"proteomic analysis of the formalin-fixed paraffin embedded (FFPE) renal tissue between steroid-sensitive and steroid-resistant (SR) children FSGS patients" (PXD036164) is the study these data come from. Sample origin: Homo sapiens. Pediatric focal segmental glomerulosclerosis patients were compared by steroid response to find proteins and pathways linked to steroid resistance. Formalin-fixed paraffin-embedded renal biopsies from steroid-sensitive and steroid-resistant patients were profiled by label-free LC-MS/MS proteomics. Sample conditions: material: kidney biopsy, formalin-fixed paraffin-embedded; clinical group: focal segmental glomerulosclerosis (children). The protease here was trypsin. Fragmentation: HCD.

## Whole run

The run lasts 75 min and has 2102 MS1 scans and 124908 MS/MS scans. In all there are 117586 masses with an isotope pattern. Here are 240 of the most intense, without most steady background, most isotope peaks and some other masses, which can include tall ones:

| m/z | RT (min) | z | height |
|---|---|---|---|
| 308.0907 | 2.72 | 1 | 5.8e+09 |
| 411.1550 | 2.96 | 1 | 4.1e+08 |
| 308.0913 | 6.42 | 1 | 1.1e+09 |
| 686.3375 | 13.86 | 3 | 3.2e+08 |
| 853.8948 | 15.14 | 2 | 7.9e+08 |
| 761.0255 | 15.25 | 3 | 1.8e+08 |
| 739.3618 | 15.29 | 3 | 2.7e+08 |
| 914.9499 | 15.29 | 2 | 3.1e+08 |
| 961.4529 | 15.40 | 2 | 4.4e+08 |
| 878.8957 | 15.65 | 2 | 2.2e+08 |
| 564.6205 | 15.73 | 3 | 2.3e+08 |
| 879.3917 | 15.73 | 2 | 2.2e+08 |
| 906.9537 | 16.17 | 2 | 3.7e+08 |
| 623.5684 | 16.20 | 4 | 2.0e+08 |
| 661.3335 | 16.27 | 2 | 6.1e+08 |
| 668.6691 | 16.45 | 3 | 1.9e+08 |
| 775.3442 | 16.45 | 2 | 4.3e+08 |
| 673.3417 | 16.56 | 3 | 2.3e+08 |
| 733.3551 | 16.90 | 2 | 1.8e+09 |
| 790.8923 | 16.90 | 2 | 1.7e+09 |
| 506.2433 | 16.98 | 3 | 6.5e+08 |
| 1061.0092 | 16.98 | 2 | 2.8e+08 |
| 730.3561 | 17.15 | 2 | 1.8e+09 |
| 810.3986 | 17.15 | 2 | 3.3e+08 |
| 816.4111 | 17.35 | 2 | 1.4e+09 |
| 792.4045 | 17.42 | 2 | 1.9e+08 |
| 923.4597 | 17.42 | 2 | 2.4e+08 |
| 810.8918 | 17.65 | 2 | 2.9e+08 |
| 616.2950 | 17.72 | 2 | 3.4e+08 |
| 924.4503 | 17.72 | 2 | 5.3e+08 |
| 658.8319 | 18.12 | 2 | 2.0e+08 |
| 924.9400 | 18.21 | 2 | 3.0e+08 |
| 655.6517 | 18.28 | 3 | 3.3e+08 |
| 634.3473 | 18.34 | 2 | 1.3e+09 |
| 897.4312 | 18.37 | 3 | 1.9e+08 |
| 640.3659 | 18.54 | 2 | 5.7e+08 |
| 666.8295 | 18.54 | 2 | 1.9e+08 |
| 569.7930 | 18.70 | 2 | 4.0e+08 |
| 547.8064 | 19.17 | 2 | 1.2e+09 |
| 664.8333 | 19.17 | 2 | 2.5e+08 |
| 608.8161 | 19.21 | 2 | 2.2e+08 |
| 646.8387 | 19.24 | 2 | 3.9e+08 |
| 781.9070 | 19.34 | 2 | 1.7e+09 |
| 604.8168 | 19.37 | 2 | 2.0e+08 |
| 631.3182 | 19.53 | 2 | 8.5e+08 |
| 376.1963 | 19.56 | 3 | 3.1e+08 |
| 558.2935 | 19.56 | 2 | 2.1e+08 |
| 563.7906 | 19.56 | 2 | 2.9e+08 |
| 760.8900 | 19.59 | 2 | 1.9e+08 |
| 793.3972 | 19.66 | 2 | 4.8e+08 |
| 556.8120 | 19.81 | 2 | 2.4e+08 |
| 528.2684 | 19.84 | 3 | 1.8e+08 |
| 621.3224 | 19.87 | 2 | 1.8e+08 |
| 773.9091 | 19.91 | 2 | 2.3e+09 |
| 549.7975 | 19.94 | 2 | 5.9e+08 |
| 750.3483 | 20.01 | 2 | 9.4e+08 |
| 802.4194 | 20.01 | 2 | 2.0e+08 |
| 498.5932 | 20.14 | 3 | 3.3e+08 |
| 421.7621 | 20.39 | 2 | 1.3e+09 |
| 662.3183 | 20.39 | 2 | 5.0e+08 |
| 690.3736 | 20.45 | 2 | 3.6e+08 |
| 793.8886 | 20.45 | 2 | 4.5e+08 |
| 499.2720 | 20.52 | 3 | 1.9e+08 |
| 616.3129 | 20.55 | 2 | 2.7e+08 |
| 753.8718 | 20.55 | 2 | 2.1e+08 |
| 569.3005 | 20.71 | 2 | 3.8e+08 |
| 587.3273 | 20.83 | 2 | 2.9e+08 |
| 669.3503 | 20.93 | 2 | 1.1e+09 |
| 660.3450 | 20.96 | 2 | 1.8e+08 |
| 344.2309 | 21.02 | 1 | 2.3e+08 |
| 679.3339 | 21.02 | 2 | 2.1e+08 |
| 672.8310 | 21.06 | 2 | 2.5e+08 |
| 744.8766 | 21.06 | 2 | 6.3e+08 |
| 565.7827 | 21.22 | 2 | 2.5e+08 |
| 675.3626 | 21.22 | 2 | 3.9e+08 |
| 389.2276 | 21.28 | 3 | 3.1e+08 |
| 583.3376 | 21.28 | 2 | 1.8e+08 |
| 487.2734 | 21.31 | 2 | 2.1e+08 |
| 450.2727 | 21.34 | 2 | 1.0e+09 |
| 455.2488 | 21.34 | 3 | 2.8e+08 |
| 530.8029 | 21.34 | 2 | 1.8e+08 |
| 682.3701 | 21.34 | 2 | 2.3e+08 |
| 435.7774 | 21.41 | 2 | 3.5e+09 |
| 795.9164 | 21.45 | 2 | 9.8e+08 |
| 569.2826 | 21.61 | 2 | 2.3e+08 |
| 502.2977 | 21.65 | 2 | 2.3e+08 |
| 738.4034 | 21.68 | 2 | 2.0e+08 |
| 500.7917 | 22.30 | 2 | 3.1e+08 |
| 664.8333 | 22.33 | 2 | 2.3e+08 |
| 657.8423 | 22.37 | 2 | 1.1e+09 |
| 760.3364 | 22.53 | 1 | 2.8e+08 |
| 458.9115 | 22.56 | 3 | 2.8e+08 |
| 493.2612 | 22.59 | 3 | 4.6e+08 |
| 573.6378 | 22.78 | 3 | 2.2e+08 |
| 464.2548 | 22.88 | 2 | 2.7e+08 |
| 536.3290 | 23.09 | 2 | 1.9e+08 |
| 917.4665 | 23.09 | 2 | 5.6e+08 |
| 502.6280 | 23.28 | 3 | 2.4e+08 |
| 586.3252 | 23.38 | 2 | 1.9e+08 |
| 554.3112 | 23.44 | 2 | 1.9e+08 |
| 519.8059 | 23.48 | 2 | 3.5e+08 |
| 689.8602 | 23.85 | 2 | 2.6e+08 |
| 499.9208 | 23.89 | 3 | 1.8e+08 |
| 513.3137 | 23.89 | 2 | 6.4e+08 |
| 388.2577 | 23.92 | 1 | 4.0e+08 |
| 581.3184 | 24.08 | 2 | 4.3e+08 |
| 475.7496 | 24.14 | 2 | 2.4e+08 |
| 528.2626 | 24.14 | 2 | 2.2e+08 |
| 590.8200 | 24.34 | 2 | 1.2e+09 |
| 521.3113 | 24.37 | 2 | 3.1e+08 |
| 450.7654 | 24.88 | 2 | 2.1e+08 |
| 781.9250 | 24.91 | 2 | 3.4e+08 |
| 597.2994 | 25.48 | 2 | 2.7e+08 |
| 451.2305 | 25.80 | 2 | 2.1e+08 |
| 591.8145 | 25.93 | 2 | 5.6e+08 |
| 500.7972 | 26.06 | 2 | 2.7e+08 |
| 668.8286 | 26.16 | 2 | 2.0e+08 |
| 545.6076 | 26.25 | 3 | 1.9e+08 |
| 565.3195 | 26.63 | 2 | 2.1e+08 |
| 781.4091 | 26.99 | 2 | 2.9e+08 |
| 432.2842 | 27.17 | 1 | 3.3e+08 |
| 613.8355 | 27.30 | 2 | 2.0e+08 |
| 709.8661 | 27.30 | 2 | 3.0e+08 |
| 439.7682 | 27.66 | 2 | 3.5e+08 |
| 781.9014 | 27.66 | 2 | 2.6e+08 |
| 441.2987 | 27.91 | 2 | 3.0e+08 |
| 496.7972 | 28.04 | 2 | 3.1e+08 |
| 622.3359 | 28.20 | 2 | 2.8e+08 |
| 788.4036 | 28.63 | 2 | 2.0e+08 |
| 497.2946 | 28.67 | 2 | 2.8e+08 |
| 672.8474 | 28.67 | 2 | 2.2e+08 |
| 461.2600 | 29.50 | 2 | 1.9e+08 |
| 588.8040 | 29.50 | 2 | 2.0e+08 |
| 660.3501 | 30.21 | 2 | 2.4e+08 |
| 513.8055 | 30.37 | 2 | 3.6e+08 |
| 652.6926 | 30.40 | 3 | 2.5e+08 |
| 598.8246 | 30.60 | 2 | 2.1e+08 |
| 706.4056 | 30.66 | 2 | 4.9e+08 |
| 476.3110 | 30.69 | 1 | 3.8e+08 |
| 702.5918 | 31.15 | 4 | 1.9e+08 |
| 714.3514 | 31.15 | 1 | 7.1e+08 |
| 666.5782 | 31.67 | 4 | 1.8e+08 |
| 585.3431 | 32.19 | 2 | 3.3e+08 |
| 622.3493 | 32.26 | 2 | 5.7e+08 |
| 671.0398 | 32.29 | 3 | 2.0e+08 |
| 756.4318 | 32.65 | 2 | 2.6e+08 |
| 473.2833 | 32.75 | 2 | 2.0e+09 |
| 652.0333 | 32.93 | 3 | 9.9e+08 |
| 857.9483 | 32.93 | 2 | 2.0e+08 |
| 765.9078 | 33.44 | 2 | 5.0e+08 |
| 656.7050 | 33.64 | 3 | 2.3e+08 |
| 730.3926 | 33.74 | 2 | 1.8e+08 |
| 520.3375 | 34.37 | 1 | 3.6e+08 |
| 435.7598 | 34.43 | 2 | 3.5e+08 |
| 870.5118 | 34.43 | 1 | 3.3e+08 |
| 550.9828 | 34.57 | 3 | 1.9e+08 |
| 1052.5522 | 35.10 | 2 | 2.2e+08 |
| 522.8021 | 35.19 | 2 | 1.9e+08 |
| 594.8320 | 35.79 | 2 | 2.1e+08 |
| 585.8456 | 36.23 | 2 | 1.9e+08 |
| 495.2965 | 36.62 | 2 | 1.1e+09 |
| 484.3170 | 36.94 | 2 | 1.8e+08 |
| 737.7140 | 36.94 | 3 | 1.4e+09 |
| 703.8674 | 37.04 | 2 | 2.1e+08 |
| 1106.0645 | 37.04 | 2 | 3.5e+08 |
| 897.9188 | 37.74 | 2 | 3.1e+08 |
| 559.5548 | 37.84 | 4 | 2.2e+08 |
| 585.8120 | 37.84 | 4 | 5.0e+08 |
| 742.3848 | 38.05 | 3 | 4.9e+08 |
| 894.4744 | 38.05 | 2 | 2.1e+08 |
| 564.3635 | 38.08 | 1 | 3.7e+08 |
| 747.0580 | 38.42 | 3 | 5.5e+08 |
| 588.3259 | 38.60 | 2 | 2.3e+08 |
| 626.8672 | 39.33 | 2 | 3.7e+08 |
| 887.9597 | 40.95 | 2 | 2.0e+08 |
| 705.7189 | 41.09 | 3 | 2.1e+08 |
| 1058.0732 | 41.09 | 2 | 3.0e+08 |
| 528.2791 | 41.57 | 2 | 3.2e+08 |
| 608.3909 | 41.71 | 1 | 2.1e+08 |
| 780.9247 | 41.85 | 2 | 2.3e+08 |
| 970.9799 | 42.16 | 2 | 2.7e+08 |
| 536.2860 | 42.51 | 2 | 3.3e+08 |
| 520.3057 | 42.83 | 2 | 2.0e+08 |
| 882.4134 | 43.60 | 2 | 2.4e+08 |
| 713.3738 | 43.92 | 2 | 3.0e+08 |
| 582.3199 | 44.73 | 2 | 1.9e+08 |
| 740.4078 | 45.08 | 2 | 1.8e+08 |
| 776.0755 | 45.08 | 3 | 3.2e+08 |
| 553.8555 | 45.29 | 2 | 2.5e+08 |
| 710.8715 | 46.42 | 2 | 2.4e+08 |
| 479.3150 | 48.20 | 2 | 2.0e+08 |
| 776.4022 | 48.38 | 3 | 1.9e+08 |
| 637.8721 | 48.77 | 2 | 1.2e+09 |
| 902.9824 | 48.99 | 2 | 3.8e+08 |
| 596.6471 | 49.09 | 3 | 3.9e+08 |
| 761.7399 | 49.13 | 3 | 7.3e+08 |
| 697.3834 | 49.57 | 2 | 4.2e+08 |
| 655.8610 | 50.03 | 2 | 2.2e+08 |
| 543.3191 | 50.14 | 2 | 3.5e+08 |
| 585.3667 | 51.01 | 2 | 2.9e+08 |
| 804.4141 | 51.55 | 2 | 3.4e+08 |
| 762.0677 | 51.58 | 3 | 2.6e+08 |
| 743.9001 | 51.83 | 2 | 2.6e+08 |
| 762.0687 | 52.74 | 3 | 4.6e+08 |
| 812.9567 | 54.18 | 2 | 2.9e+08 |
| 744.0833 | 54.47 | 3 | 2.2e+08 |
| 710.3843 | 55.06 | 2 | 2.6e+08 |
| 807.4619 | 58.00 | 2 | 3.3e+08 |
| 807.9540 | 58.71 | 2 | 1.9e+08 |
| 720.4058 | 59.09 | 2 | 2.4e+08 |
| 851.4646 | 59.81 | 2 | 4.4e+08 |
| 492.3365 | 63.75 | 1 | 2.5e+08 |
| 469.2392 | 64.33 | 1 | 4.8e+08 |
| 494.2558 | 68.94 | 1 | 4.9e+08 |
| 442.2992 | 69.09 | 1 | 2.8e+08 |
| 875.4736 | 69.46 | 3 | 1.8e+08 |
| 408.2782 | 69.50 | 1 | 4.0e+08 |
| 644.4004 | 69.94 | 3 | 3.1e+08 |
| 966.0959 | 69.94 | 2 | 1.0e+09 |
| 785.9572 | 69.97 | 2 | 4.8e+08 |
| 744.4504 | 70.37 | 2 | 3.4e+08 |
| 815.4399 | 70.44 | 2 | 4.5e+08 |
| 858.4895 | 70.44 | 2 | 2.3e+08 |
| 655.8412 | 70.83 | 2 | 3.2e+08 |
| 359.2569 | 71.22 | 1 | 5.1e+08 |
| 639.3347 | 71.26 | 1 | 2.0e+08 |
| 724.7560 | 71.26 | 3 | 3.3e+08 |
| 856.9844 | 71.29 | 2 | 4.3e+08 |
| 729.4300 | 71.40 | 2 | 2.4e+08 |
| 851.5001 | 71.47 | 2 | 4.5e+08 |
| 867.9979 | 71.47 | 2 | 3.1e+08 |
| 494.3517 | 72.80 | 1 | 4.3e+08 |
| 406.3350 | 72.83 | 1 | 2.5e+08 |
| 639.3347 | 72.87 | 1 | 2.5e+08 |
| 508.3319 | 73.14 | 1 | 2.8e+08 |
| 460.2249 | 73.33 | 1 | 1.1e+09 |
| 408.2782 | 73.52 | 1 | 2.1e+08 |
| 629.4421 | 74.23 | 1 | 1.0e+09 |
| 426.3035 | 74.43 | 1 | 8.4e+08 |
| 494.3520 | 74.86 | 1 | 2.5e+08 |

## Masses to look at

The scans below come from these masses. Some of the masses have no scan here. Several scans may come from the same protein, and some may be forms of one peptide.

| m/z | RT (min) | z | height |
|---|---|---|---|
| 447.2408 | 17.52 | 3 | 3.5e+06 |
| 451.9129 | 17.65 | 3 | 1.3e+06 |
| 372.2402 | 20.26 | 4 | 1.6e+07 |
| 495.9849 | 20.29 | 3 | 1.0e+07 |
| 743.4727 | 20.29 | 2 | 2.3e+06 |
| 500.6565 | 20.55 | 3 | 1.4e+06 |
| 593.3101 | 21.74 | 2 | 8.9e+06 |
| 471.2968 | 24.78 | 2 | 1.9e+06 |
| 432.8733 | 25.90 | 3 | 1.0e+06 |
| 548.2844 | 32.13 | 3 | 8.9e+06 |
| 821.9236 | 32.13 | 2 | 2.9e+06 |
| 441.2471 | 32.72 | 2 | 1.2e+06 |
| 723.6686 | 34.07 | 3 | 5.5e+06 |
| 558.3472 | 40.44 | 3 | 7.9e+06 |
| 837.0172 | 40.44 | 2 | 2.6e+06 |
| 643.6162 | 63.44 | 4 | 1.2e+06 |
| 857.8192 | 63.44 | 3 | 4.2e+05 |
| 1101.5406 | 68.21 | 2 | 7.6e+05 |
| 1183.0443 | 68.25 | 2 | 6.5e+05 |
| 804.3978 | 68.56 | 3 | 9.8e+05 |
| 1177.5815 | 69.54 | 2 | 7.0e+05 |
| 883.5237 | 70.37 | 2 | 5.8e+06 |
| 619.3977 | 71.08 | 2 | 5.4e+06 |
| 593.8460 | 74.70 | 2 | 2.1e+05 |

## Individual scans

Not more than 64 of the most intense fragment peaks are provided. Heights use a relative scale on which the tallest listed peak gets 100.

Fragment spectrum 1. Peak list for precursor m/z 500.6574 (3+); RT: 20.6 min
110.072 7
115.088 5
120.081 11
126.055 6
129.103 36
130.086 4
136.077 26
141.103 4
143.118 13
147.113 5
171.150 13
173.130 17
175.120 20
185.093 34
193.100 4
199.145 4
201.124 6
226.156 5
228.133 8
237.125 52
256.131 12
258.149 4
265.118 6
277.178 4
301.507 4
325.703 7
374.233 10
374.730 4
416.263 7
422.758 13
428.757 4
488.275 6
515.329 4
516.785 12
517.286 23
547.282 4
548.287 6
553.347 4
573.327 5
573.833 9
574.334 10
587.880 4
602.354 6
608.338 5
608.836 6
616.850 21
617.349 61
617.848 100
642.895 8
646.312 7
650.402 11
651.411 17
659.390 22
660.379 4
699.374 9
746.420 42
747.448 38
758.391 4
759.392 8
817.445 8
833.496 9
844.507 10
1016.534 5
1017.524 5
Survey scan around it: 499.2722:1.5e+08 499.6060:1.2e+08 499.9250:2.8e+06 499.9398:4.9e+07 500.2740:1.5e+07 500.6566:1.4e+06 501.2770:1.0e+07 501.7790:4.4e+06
Fragment matches: none made
Rank 1: no reliable match

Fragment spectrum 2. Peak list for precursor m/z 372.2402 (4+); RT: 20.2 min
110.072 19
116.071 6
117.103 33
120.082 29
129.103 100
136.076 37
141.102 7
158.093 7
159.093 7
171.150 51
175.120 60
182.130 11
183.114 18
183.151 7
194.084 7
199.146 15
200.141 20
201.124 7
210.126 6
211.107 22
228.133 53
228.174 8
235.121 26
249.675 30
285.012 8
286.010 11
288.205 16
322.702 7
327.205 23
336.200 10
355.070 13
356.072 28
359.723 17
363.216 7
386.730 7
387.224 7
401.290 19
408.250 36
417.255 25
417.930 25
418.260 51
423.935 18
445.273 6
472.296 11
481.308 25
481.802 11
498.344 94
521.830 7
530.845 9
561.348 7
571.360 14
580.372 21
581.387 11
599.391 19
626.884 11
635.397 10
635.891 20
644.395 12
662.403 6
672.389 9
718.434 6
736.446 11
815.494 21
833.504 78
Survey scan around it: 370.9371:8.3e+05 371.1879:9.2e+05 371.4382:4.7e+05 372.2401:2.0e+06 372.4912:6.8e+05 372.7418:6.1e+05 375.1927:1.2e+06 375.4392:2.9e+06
Fragment matches: y4 498.344 | y7 833.504 | y1 175.120 | a2 171.150 | y7-H2O(2+) 408.250 | y4(2+) 249.675 | internal PH 235.121 | y7(2+) 417.255 | y8(2+) 481.308 | b3 327.205 | y10(2+) 580.372 | y7-H2O 815.494 | y11-NH3(2+) 635.891 | y5 599.391 | y3 401.290 | H immonium 110.072 | y6-H2O(2+) 359.723 | y2 288.205 | b2 199.146 | y10-H2O(2+) 571.360 | y11(2+) 644.395 | y5-H2O 581.387 | y8-H2O(2+) 472.296 | y6 736.446 | y11-H2O(2+) 635.397 | y9(2+) 530.845 | internal VK 228.174 | y1-NH3 158.093 | internal KPH 363.216 | y9-H2O(2+) 521.830 | y11(4+) 322.702 | y6-H2O 718.434
Rank 1: VVQVVKPHTPLIR, probability 99%

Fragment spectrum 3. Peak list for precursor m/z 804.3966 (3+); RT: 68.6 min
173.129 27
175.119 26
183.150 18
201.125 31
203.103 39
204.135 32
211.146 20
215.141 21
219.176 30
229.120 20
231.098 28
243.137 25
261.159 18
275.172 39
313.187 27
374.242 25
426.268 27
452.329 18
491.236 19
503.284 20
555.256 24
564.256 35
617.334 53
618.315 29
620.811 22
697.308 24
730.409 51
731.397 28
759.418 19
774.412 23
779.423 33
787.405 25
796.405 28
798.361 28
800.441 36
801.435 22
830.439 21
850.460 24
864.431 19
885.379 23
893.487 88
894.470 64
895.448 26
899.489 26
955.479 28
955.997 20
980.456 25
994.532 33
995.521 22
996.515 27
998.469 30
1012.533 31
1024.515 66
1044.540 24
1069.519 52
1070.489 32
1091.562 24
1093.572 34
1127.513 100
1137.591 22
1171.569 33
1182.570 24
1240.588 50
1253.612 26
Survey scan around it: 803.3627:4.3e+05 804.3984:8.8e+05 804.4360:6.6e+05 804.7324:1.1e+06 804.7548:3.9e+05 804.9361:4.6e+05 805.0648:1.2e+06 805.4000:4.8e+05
Fragment matches: b10 1127.513 | y8 893.487 | y9 1024.515 | y6 617.334 | y18(2+) 1069.519 | y7 730.409 | b11 1240.588 | y3 275.172 | b10(2+) 564.256 | y10 1171.569 | y2 204.135 | b9 998.469 | y5-H2O(2+) 243.137 | y4 374.242 | b9-H2O 980.456 | b10-H2O(2+) 555.256 | b8 885.379 | y5 503.284
Rank 1: DGTTH(cam)QTSLELFMYLNEVAGK, probability 55% / D(cam)GTTHQTSLELFMYLNEVAGK, probability 10% / none of these, probability 35%

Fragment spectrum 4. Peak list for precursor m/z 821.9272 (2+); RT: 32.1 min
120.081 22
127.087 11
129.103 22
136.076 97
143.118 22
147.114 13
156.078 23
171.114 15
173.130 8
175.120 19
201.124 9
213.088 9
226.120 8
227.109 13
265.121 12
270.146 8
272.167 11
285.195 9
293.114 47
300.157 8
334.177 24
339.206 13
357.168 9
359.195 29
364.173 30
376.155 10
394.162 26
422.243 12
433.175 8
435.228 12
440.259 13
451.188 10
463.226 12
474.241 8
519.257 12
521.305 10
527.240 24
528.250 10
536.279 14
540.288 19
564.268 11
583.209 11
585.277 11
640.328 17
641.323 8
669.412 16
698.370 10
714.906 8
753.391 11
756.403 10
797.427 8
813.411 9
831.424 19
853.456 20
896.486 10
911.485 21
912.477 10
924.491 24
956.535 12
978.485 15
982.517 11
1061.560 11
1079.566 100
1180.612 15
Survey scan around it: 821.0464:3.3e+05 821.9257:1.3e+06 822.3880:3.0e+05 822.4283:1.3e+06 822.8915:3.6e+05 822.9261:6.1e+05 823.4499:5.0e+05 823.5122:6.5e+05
Fragment matches: y10 1079.566 | Y immonium 136.076 | internal YE 293.114 | y3 364.173 | internal YET 394.162 | b3 334.177 | y4 527.240 | y1 156.078 | a2 143.118 | y8 911.485 | y10(2+) 540.288 | y5 640.328 | b2 171.114 | y11 1180.612 | a5 536.279 | internal YE-CO 265.121 | a4 435.228 | b4 463.226 | y9 982.517 | y10-H2O 1061.560 | b5 564.268 | internal YET-H2O 376.155 | parent-NH3(2+) 813.411 | internal TPA 270.146 | internal PAG 226.120
Rank 1: GIYETPAGTILYHAH, probability 90%

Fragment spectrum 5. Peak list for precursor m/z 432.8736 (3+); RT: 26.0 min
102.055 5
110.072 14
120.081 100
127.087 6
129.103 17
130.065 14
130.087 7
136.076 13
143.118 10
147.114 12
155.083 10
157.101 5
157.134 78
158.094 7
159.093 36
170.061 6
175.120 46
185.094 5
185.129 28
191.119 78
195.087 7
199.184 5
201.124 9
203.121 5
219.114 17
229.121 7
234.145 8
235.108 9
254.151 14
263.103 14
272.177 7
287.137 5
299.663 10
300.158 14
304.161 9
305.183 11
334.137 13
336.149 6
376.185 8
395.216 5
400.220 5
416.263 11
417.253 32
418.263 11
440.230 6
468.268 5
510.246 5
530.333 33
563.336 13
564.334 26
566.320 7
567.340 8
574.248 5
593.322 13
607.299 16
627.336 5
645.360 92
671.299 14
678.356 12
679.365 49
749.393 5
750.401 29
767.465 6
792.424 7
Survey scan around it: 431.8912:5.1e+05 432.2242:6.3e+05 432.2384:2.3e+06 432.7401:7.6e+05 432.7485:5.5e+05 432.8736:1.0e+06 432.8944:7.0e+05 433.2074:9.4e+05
Fragment matches: y1 175.120 | W immonium 159.093 | y5-CH4SO 607.299 | H immonium 110.072 | b3 254.151 | y5 671.299 | b2 155.083 | y1-NH3 158.094 | a2 127.087 | y5(2+) 336.149 | b4 440.230 | y4-CH4SO 510.246 | y3-CH4SO 395.216 | y4 574.248
Rank 1: PGVWWPDM(ox)HR, probability 75% / none of these, probability 25%

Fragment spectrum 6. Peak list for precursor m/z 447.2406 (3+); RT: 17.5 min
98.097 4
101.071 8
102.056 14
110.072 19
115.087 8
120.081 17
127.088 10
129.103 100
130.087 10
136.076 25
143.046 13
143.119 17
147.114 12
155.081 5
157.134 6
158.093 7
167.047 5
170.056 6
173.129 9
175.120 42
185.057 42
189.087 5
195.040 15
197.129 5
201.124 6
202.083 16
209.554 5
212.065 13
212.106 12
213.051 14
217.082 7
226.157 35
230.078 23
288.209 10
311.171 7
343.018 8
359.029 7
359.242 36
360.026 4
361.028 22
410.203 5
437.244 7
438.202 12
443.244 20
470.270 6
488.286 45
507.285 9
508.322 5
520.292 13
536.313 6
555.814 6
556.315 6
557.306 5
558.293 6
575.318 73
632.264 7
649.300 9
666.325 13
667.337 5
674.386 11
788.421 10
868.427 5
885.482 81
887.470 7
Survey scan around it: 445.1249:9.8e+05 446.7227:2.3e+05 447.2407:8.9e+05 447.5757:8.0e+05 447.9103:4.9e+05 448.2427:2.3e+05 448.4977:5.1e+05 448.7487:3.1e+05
Fragment matches: y8 885.482 | y5 575.318 | y4 488.286 | y1 175.120 | y3 359.242 | internal PK 226.157 | b2 230.078 | y8(2+) 443.244 | a2 202.083 | b2-NH3 213.051 | E immonium 102.056 | b6 666.325 | b2-H2O 212.065 | internal NP 212.106 | b4-NH3 438.202 | y6 674.386 | y7 788.421 | b6-NH3 649.300 | internal SE 217.082 | internal PNV 311.171 | y1-NH3 158.093 | y4-H2O 470.270 | y10(2+) 13C 556.315 | y10(2+) 555.814 | y5-NH3 558.293 | internal SE-CO 189.087 | y5-H2O 557.306
Rank 1: DNPKPNVSEALR, probability 99%

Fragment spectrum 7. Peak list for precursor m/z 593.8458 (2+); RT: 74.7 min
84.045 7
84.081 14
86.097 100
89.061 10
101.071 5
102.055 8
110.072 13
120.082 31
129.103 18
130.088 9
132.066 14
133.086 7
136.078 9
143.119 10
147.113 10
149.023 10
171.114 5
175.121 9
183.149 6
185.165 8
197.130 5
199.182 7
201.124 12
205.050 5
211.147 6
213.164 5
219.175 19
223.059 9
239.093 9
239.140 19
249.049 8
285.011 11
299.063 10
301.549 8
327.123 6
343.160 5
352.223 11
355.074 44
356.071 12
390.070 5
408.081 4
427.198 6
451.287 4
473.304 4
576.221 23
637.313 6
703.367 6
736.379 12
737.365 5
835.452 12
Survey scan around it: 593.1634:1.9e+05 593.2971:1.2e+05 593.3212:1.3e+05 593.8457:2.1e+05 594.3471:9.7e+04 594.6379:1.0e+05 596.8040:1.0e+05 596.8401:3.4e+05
Fragment matches: L/I immonium 86.097 | F immonium 120.082 | b2 239.140 | y1-H2O 129.103 | K-NH3 immonium 84.081 | y7 835.452 | y6 736.379 | b3 352.223 | y1 147.113 | y1-NH3 130.088 | E immonium 102.055 | E-H2O immonium 84.045 | a2 211.147 | y5 637.313 | b4 451.287
Rank 1: (fo)-LPLVVEDFVK, probability 85% / none of these, probability 15%

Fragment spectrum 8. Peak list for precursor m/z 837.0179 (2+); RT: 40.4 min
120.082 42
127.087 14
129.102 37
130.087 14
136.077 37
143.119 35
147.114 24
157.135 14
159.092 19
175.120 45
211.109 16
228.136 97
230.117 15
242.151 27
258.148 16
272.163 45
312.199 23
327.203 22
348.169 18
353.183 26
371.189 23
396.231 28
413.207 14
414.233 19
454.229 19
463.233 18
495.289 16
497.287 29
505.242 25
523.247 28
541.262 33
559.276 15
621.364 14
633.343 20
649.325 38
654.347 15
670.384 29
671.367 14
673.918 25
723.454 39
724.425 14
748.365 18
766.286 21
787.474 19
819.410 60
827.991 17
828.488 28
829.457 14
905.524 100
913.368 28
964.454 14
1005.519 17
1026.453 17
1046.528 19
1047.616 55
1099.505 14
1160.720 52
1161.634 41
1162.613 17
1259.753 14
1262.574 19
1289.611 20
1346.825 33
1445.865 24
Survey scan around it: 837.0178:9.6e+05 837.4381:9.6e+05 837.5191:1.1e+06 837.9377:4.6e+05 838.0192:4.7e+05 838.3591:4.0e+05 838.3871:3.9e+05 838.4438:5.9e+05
Fragment matches: y8 905.524 | b2 228.136 | y9 1047.616 | y10 1160.720 | y1 175.120 | y13(2+) 723.454 | Y immonium 136.077 | y12 1346.825 | parent-NH3(2+) 828.488 | b4-H2O 396.231 | y12(2+) 673.918 | y13 1445.865 | b3 327.203 | y14(2+) 787.474 | b4 414.233 | parent-H2O(2+) 827.991 | b5-H2O 495.289 | b2-NH3 211.109 | y5 621.364
Rank 1: VQVSVLK(me)GQVYILGR, probability 90%

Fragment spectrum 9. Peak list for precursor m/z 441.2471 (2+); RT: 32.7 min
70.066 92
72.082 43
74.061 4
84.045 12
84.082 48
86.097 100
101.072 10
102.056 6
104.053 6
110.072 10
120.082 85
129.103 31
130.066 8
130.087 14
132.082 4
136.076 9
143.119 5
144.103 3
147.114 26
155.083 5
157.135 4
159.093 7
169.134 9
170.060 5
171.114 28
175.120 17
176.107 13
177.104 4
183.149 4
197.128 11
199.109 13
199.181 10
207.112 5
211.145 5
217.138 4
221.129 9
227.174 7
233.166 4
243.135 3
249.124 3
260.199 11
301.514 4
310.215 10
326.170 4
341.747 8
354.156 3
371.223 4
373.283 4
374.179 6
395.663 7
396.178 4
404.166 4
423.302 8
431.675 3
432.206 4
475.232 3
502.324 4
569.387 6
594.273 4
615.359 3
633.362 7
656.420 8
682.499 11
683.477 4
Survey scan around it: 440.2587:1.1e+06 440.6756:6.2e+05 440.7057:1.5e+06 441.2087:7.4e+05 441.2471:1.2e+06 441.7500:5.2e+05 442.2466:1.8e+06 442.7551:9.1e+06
Fragment matches: L/I immonium 86.097 | F immonium 120.082 | K-NH3 immonium 84.082 | y1-H2O 129.103 | y1 147.114 | y1-NH3 130.087 | E-H2O immonium 84.045 | y2 260.199 | a2 221.129 | y5 633.362 | E immonium 102.056 | M immonium 104.053 | T immonium 74.061 | y4 502.324 | y3-H2O 371.223 | b2 249.124 | b4-H2O 475.232 | y5-H2O 615.359
Rank 1: FTMIEIK, probability 95%

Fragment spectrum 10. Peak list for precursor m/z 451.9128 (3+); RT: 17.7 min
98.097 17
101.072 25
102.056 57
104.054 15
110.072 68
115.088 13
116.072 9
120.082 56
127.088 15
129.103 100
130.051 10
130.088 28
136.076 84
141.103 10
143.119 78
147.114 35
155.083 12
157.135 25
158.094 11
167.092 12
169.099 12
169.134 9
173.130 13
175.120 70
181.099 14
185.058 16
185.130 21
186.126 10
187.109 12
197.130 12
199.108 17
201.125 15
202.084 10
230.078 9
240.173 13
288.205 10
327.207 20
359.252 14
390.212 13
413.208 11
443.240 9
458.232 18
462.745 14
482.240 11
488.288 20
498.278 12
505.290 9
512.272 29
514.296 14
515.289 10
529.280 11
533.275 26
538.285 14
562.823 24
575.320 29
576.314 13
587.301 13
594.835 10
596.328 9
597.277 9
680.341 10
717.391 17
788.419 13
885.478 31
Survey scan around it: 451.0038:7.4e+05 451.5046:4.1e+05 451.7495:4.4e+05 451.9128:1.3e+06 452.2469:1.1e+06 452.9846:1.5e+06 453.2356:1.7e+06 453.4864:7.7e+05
Compared with scan 6, this peptide measures about 14.02 Da heavier. The peaks in common include scan 6's b2, y1, y4, y5, y7, y8 and y8(2+). Shifted by that mass, divided by the ion's charge: that scan's b6 to 680.341, y10(2+) to 562.823.
Fragment matches: y1 175.120 | E immonium 102.056 | y8 885.478 | y5 575.320 | y10(2+) 562.823 | y4 488.288 | y9(2+) 514.296 | b7(2+) 390.212 | y7 788.419 | y1-NH3 158.094 | b6 680.341 | a2 202.084 | y2 288.205 | b2 230.078 | y8(2+) 443.240 | y9-H2O(2+) 505.290
Rank 1: DNPK(me)PNVSEALR, probability 90%

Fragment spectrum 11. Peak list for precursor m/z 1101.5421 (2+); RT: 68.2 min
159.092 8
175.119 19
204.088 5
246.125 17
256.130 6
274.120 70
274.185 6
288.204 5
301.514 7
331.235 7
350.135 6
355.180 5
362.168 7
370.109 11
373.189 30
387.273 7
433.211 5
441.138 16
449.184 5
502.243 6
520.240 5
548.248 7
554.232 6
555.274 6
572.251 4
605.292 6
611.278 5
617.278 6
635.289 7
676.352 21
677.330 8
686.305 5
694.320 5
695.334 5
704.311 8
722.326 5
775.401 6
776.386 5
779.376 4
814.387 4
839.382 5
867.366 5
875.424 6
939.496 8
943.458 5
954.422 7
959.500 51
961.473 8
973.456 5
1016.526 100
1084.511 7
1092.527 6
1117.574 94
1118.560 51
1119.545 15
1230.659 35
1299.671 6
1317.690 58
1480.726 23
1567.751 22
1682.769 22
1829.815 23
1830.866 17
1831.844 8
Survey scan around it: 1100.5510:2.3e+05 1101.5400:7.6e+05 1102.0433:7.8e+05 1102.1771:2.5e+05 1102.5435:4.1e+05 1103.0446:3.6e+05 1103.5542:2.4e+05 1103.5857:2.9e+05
Fragment matches: y9 1016.526 | y10 1117.574 | b2 274.120 | y12 1317.690 | y8 959.500 | y11 1230.659 | b3 373.189 | y5 676.352 | y1 175.119 | a2 246.125 | b6-H2O 704.311 | W immonium 159.092 | y3 387.273 | b5 635.289 | b5-H2O 617.278 | internal TGP 256.130 | parent-H2O(2+) 1092.527 | y12-H2O 1299.671 | y2 274.185 | b4-H2O 502.243 | internal FDS 350.135 | b7-H2O 867.366 | b6 722.326 | b3-H2O 355.180 | a6 694.320
Rank 1: SWVFDSYSLTGPSVC(cam)ELVR, probability 99%

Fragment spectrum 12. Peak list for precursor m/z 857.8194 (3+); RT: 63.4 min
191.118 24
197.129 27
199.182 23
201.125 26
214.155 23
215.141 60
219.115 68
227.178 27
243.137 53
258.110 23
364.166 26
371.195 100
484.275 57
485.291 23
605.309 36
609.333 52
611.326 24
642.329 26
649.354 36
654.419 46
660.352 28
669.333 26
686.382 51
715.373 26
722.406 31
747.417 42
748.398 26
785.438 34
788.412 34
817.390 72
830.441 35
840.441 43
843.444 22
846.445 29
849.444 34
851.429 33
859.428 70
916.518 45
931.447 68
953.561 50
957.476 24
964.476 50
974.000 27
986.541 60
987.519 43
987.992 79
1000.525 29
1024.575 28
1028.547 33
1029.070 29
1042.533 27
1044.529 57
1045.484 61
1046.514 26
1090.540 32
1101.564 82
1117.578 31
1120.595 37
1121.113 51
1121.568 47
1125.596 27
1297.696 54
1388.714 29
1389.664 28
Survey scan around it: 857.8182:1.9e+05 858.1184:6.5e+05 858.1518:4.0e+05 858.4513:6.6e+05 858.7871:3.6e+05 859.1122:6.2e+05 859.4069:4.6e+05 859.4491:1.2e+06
Fragment matches: y9 1101.564 | b2 219.115 | y11 1297.696 | y5 609.333 | b13(2+) 686.382 | y7 916.518 | y20(3+) 747.417 | y11(2+) 649.354 | y6 722.406 | a2 191.118
Rank 1: FALPSPQHILGLPVGQH(cam)IYLSAR, probability 35% / none of these, probability 65%

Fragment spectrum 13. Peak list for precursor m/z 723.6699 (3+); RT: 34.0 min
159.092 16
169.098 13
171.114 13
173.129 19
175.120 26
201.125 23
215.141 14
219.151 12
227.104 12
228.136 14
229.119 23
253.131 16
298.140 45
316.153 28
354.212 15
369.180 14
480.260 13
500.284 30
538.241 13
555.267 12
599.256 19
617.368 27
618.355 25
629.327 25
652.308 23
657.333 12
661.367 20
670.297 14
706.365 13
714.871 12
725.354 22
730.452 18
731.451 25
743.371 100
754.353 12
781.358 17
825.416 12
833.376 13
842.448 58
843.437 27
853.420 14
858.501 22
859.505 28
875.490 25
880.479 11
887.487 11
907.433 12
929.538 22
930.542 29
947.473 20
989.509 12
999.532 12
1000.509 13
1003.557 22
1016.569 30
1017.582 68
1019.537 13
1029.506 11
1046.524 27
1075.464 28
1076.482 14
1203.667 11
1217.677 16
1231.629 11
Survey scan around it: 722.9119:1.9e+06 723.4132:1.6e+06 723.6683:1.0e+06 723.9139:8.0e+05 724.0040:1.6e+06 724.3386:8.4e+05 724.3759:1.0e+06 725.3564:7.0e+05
Fragment matches: b3 298.140 | b10 1075.464 | y1 175.120 | y7 947.473 | W immonium 159.092 | b6 670.297 | b4 369.180 | b2 169.098 | b5 555.267
Rank 1: APEAWDYGQGFVNEEM(cam)IR, probability 20% / APEAWDYGQGFVNEE(cam)MIR, probability 10% / APEAWDYGQGFVNE(cam)EMIR, probability 10% / none of these, probability 60%

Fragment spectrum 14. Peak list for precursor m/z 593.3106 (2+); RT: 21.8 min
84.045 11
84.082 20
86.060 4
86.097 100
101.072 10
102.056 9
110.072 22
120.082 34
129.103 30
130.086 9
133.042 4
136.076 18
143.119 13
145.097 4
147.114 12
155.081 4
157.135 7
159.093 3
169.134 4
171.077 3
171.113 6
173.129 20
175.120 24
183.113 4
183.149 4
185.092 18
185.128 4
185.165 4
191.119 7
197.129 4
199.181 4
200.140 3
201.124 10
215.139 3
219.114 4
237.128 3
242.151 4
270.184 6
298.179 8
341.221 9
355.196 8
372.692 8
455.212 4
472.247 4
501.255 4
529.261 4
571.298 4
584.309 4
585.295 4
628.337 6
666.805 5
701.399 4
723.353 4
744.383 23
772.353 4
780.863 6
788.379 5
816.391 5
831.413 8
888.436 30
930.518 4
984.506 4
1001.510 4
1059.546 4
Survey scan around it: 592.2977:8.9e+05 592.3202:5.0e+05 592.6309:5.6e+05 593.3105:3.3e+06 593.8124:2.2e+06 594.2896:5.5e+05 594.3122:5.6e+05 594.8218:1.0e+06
Fragment matches: L/I immonium 86.097 | F immonium 120.082 | y8 888.436 | y1 175.120 | y6 744.383 | H immonium 110.072 | b2 185.092 | internal LG-CO 143.119 | b3 298.179 | b4 355.196 | y6(2+) 372.692 | y7 831.413 | internal AL-CO 157.135 | a3 270.184 | internal LG 171.113 | parent-H2O(2+) 584.309 | internal AL 185.128 | y9-NH3 984.506 | y9(2+) 501.255 | y9 1001.510 | internal ALG 242.151 | a1 86.060
Rank 1: (ac)-AALGSPSHTFR, probability 99%

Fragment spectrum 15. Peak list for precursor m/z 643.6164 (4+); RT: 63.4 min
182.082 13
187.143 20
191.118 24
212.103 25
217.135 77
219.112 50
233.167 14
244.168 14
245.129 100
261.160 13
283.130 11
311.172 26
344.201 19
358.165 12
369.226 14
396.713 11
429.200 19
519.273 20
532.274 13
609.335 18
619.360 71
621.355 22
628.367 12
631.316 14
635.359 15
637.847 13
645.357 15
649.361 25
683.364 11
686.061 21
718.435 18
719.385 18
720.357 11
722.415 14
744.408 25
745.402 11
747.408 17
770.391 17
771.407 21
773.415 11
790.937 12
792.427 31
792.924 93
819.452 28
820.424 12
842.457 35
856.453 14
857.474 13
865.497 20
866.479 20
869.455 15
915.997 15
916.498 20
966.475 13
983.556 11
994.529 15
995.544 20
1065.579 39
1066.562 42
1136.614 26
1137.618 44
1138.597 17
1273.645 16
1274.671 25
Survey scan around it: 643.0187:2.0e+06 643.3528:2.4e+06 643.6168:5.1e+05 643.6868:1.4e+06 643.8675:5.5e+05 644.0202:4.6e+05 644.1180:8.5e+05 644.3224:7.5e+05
Fragment matches: b2 219.112 | b16-H2O(2+) 819.452 | y11(2+) 649.361 | a2 191.118 | y18(3+) 686.061 | y7 916.498 | y5 609.335 | y20(3+) 747.408 | y6 722.415 | y14(2+) 790.937
Rank 1: FALPSPQHILGLPVGQH(cam)IYLSAR, probability 40% / none of these, probability 60%

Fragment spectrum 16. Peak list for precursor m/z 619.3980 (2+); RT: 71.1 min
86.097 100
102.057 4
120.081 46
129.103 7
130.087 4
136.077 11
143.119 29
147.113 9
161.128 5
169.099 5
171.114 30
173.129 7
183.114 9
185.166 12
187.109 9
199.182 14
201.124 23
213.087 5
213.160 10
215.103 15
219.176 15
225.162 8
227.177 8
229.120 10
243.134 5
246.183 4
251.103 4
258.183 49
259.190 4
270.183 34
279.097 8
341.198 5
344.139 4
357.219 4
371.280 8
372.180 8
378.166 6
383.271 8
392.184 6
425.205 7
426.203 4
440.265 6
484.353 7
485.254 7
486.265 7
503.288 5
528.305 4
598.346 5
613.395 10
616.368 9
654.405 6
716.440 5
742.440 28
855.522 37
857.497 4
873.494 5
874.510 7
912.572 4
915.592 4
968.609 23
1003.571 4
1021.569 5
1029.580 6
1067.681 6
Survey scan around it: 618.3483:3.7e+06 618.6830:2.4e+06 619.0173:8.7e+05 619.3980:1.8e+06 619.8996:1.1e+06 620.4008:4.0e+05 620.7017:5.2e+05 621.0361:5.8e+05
Fragment matches: none made
Rank 1: no reliable match

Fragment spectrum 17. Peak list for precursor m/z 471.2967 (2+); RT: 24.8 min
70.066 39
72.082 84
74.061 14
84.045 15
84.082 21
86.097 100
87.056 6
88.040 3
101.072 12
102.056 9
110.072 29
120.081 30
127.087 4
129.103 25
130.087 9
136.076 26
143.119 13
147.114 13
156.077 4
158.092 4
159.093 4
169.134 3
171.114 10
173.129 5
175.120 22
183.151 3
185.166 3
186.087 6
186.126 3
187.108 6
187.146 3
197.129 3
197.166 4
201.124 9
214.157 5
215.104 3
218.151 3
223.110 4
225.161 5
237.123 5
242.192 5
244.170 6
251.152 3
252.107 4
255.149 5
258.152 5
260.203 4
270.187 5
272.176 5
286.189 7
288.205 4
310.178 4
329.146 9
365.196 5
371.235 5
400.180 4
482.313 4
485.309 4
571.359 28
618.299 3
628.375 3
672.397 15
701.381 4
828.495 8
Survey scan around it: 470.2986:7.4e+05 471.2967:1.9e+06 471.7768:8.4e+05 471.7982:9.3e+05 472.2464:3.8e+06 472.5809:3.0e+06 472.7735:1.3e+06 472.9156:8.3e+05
Fragment matches: L/I immonium 86.097 | V immonium 72.082 | P immonium 70.066 | y5 571.359 | y1 175.120 | T immonium 74.061 | a2 143.119 | b2 171.114 | internal VT 201.124 | y8 828.495 | internal SV 187.108 | internal VT-CO 173.129 | b4 371.235 | y1-NH3 158.092 | y2 288.205
Rank 1: LGVTPSVIR, probability 85% / none of these, probability 15%

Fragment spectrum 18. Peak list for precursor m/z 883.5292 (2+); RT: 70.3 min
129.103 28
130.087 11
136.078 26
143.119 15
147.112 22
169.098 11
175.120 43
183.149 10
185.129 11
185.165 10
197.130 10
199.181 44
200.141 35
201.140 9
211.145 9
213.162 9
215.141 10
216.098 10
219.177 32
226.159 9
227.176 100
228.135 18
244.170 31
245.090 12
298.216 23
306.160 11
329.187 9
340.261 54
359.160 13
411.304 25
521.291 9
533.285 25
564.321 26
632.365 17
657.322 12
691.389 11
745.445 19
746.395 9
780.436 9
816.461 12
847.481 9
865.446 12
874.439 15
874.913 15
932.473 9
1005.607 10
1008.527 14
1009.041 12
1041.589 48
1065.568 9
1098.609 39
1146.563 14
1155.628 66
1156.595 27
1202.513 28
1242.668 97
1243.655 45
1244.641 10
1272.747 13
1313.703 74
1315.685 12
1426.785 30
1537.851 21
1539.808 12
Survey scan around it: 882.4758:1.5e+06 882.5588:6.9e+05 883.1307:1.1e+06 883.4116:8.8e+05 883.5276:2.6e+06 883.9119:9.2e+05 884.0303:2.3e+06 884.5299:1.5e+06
Fragment matches: b2 227.176 | y12 1242.668 | y13 1313.703 | y11 1155.628 | b3 340.261 | y9 1041.589 | a2 199.181 | y1 175.120 | y10 1098.609 | internal NI-CO 200.141 | y14 1426.785 | y4 533.285 | y6 745.445 | internal NI 228.135 | y5 632.365 | y2 306.160 | internal LA 185.129 | internal ASG 216.098 | internal LV-CO 185.165 | internal LV 213.162 | y9(2+) 521.291
Rank 1: LIILASGGPQALVNIMR, probability 99%

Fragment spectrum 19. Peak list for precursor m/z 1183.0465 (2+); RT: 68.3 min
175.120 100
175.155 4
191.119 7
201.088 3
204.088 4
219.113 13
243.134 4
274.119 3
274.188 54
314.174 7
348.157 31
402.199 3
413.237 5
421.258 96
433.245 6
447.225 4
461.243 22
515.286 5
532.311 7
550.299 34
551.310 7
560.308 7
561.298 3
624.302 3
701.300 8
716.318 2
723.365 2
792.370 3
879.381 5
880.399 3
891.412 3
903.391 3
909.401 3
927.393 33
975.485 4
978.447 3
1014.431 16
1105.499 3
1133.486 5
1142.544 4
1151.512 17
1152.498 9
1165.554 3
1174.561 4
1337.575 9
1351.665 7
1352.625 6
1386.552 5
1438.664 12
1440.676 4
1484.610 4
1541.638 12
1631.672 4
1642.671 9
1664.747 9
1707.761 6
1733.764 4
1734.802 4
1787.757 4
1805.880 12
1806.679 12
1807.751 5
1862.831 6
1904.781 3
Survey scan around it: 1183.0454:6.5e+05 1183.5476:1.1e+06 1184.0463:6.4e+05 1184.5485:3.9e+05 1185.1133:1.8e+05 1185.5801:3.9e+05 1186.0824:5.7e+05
Fragment matches: y1 175.120 | y3 421.258 | y2 274.188 | y4 550.299 | y7 927.393 | b3 348.157 | b4 461.243 | y8 1014.431 | b2 219.113 | b12 1438.664 | y12 1541.638 | y13 1642.671 | y10 1337.575 | b14 1664.747 | y5 701.300 | b11 1351.665 | a2 191.119 | b5 560.308 | internal AEL 314.174 | a5 532.311 | a4 433.245 | y9-H2O 1133.486 | y11 1484.610 | internal EL 243.134 | y14-H2O 1787.757 | internal AE 201.088 | y14(2+) 903.391 | b6 723.365
Rank 1: FAELVYTGFWHSPEC(triox)EFVR, probability 90%

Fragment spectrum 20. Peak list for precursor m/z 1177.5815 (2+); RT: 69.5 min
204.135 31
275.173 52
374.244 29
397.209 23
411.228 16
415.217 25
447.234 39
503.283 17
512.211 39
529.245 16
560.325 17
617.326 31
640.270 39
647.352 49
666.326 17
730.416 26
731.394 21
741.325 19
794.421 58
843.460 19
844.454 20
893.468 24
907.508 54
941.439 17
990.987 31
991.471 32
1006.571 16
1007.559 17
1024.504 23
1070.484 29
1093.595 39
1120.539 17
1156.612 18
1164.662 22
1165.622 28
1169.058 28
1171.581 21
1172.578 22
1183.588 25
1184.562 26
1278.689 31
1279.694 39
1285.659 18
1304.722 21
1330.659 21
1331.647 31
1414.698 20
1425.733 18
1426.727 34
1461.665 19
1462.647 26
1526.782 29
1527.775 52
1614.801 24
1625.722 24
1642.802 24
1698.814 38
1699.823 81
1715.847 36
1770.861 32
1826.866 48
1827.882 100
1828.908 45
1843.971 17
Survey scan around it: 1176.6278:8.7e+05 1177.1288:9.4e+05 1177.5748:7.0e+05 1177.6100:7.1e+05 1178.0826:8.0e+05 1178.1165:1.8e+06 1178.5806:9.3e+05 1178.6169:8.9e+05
Fragment matches: y13 13C 1527.775 | y3 275.173 | b6 640.270 | b5 512.211 | y6 617.326 | y2 204.135 | b10 1070.484 | y13 1526.782 | y4 374.244 | parent-NH3(2+) 1169.058 | y7 730.416 | y8 893.468 | y9 1024.504 | y10 13C 1172.578 | y10 1171.581 | b7 741.325 | b13 1461.665 | y5 503.283 | b9 941.439
Rank 1: DGTTHQTSLELFMYLNEVAGK, probability 99%
Likely interfering peptide: VVDTLGAGDTFNASVIFSLSQGR (2+, m/z 1177.61): b4 415.217 | y4 447.234 | y6 647.352 | y7 794.421 | y9 1006.571 | y10 1093.595 | y12 1278.689

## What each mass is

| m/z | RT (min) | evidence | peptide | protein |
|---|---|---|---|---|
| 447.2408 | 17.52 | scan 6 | DNPKPNVSEALR | KGD4 |
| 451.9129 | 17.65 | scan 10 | DNPK(me)PNVSEALR | KGD4 |
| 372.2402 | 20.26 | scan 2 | VVQVVKPHTPLIR | KGD4 |
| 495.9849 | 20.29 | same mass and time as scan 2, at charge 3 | VVQVVKPHTPLIR | KGD4 |
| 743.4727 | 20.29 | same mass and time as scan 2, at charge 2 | VVQVVKPHTPLIR | KGD4 |
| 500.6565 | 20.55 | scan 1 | not assigned | - |
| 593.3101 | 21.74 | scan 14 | (ac)-AALGSPSHTFR | FMC1 |
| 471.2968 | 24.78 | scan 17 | LGVTPSVIR | TPP1 |
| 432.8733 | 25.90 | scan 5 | PGVWWPDM(ox)HR (uncertain) | PEPD, if the peptide is right |
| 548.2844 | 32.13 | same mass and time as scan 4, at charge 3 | GIYETPAGTILYHAH | ASS1 |
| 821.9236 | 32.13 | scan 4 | GIYETPAGTILYHAH | ASS1 |
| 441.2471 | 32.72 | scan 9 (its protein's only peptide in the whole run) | FTMIEIK | ARHGAP24 (rests on one peptide) |
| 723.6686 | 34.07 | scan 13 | APEAWDYGQGFVNEEM(cam)IR (only a guess) | CYB5R3, if the peptide is right |
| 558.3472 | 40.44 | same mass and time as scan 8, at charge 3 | VQVSVLK(me)GQVYILGR | ASS1 |
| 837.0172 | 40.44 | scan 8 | VQVSVLK(me)GQVYILGR | ASS1 |
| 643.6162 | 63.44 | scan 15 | FALPSPQHILGLPVGQH(cam)IYLSAR (only a guess) | CYB5R3, if the peptide is right |
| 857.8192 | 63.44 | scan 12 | FALPSPQHILGLPVGQH(cam)IYLSAR (only a guess) | CYB5R3, if the peptide is right |
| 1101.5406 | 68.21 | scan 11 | SWVFDSYSLTGPSVC(cam)ELVR | GATD1 |
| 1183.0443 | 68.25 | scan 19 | FAELVYTGFWHSPEC(triox)EFVR | ASS1 |
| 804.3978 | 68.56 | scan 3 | DGTTH(cam)QTSLELFMYLNEVAGK (uncertain) | ASS1, if the peptide is right |
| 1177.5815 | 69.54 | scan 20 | DGTTHQTSLELFMYLNEVAGK | ASS1 |
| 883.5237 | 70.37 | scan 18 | LIILASGGPQALVNIMR | CTNNB1 |
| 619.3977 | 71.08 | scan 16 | not assigned | - |
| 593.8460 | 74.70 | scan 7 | (fo)-LPLVVEDFVK | GATD1 |

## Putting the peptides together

- Scans 2, 6 and 10: 2 peptides of Alpha-ketoglutarate dehydrogenase component 4 (KGD4, P82909). These scans cover residues 12-24 and 30-41 of its 103 residues.
- Scans 4, 8, 19 and 20: 4 peptides of Argininosuccinate synthase (ASS1, P00966). These scans cover residues 240-260, 280-294, 317-335 and 349-363 of its 412 residues. Scan 3 may belong here too.
- Scans 7 and 11: 2 peptides of Glutamine amidotransferase-like class 1 domain-containing protein 1 (GATD1, Q8NB37). These scans cover residues 140-158 and 165-174 of its 220 residues.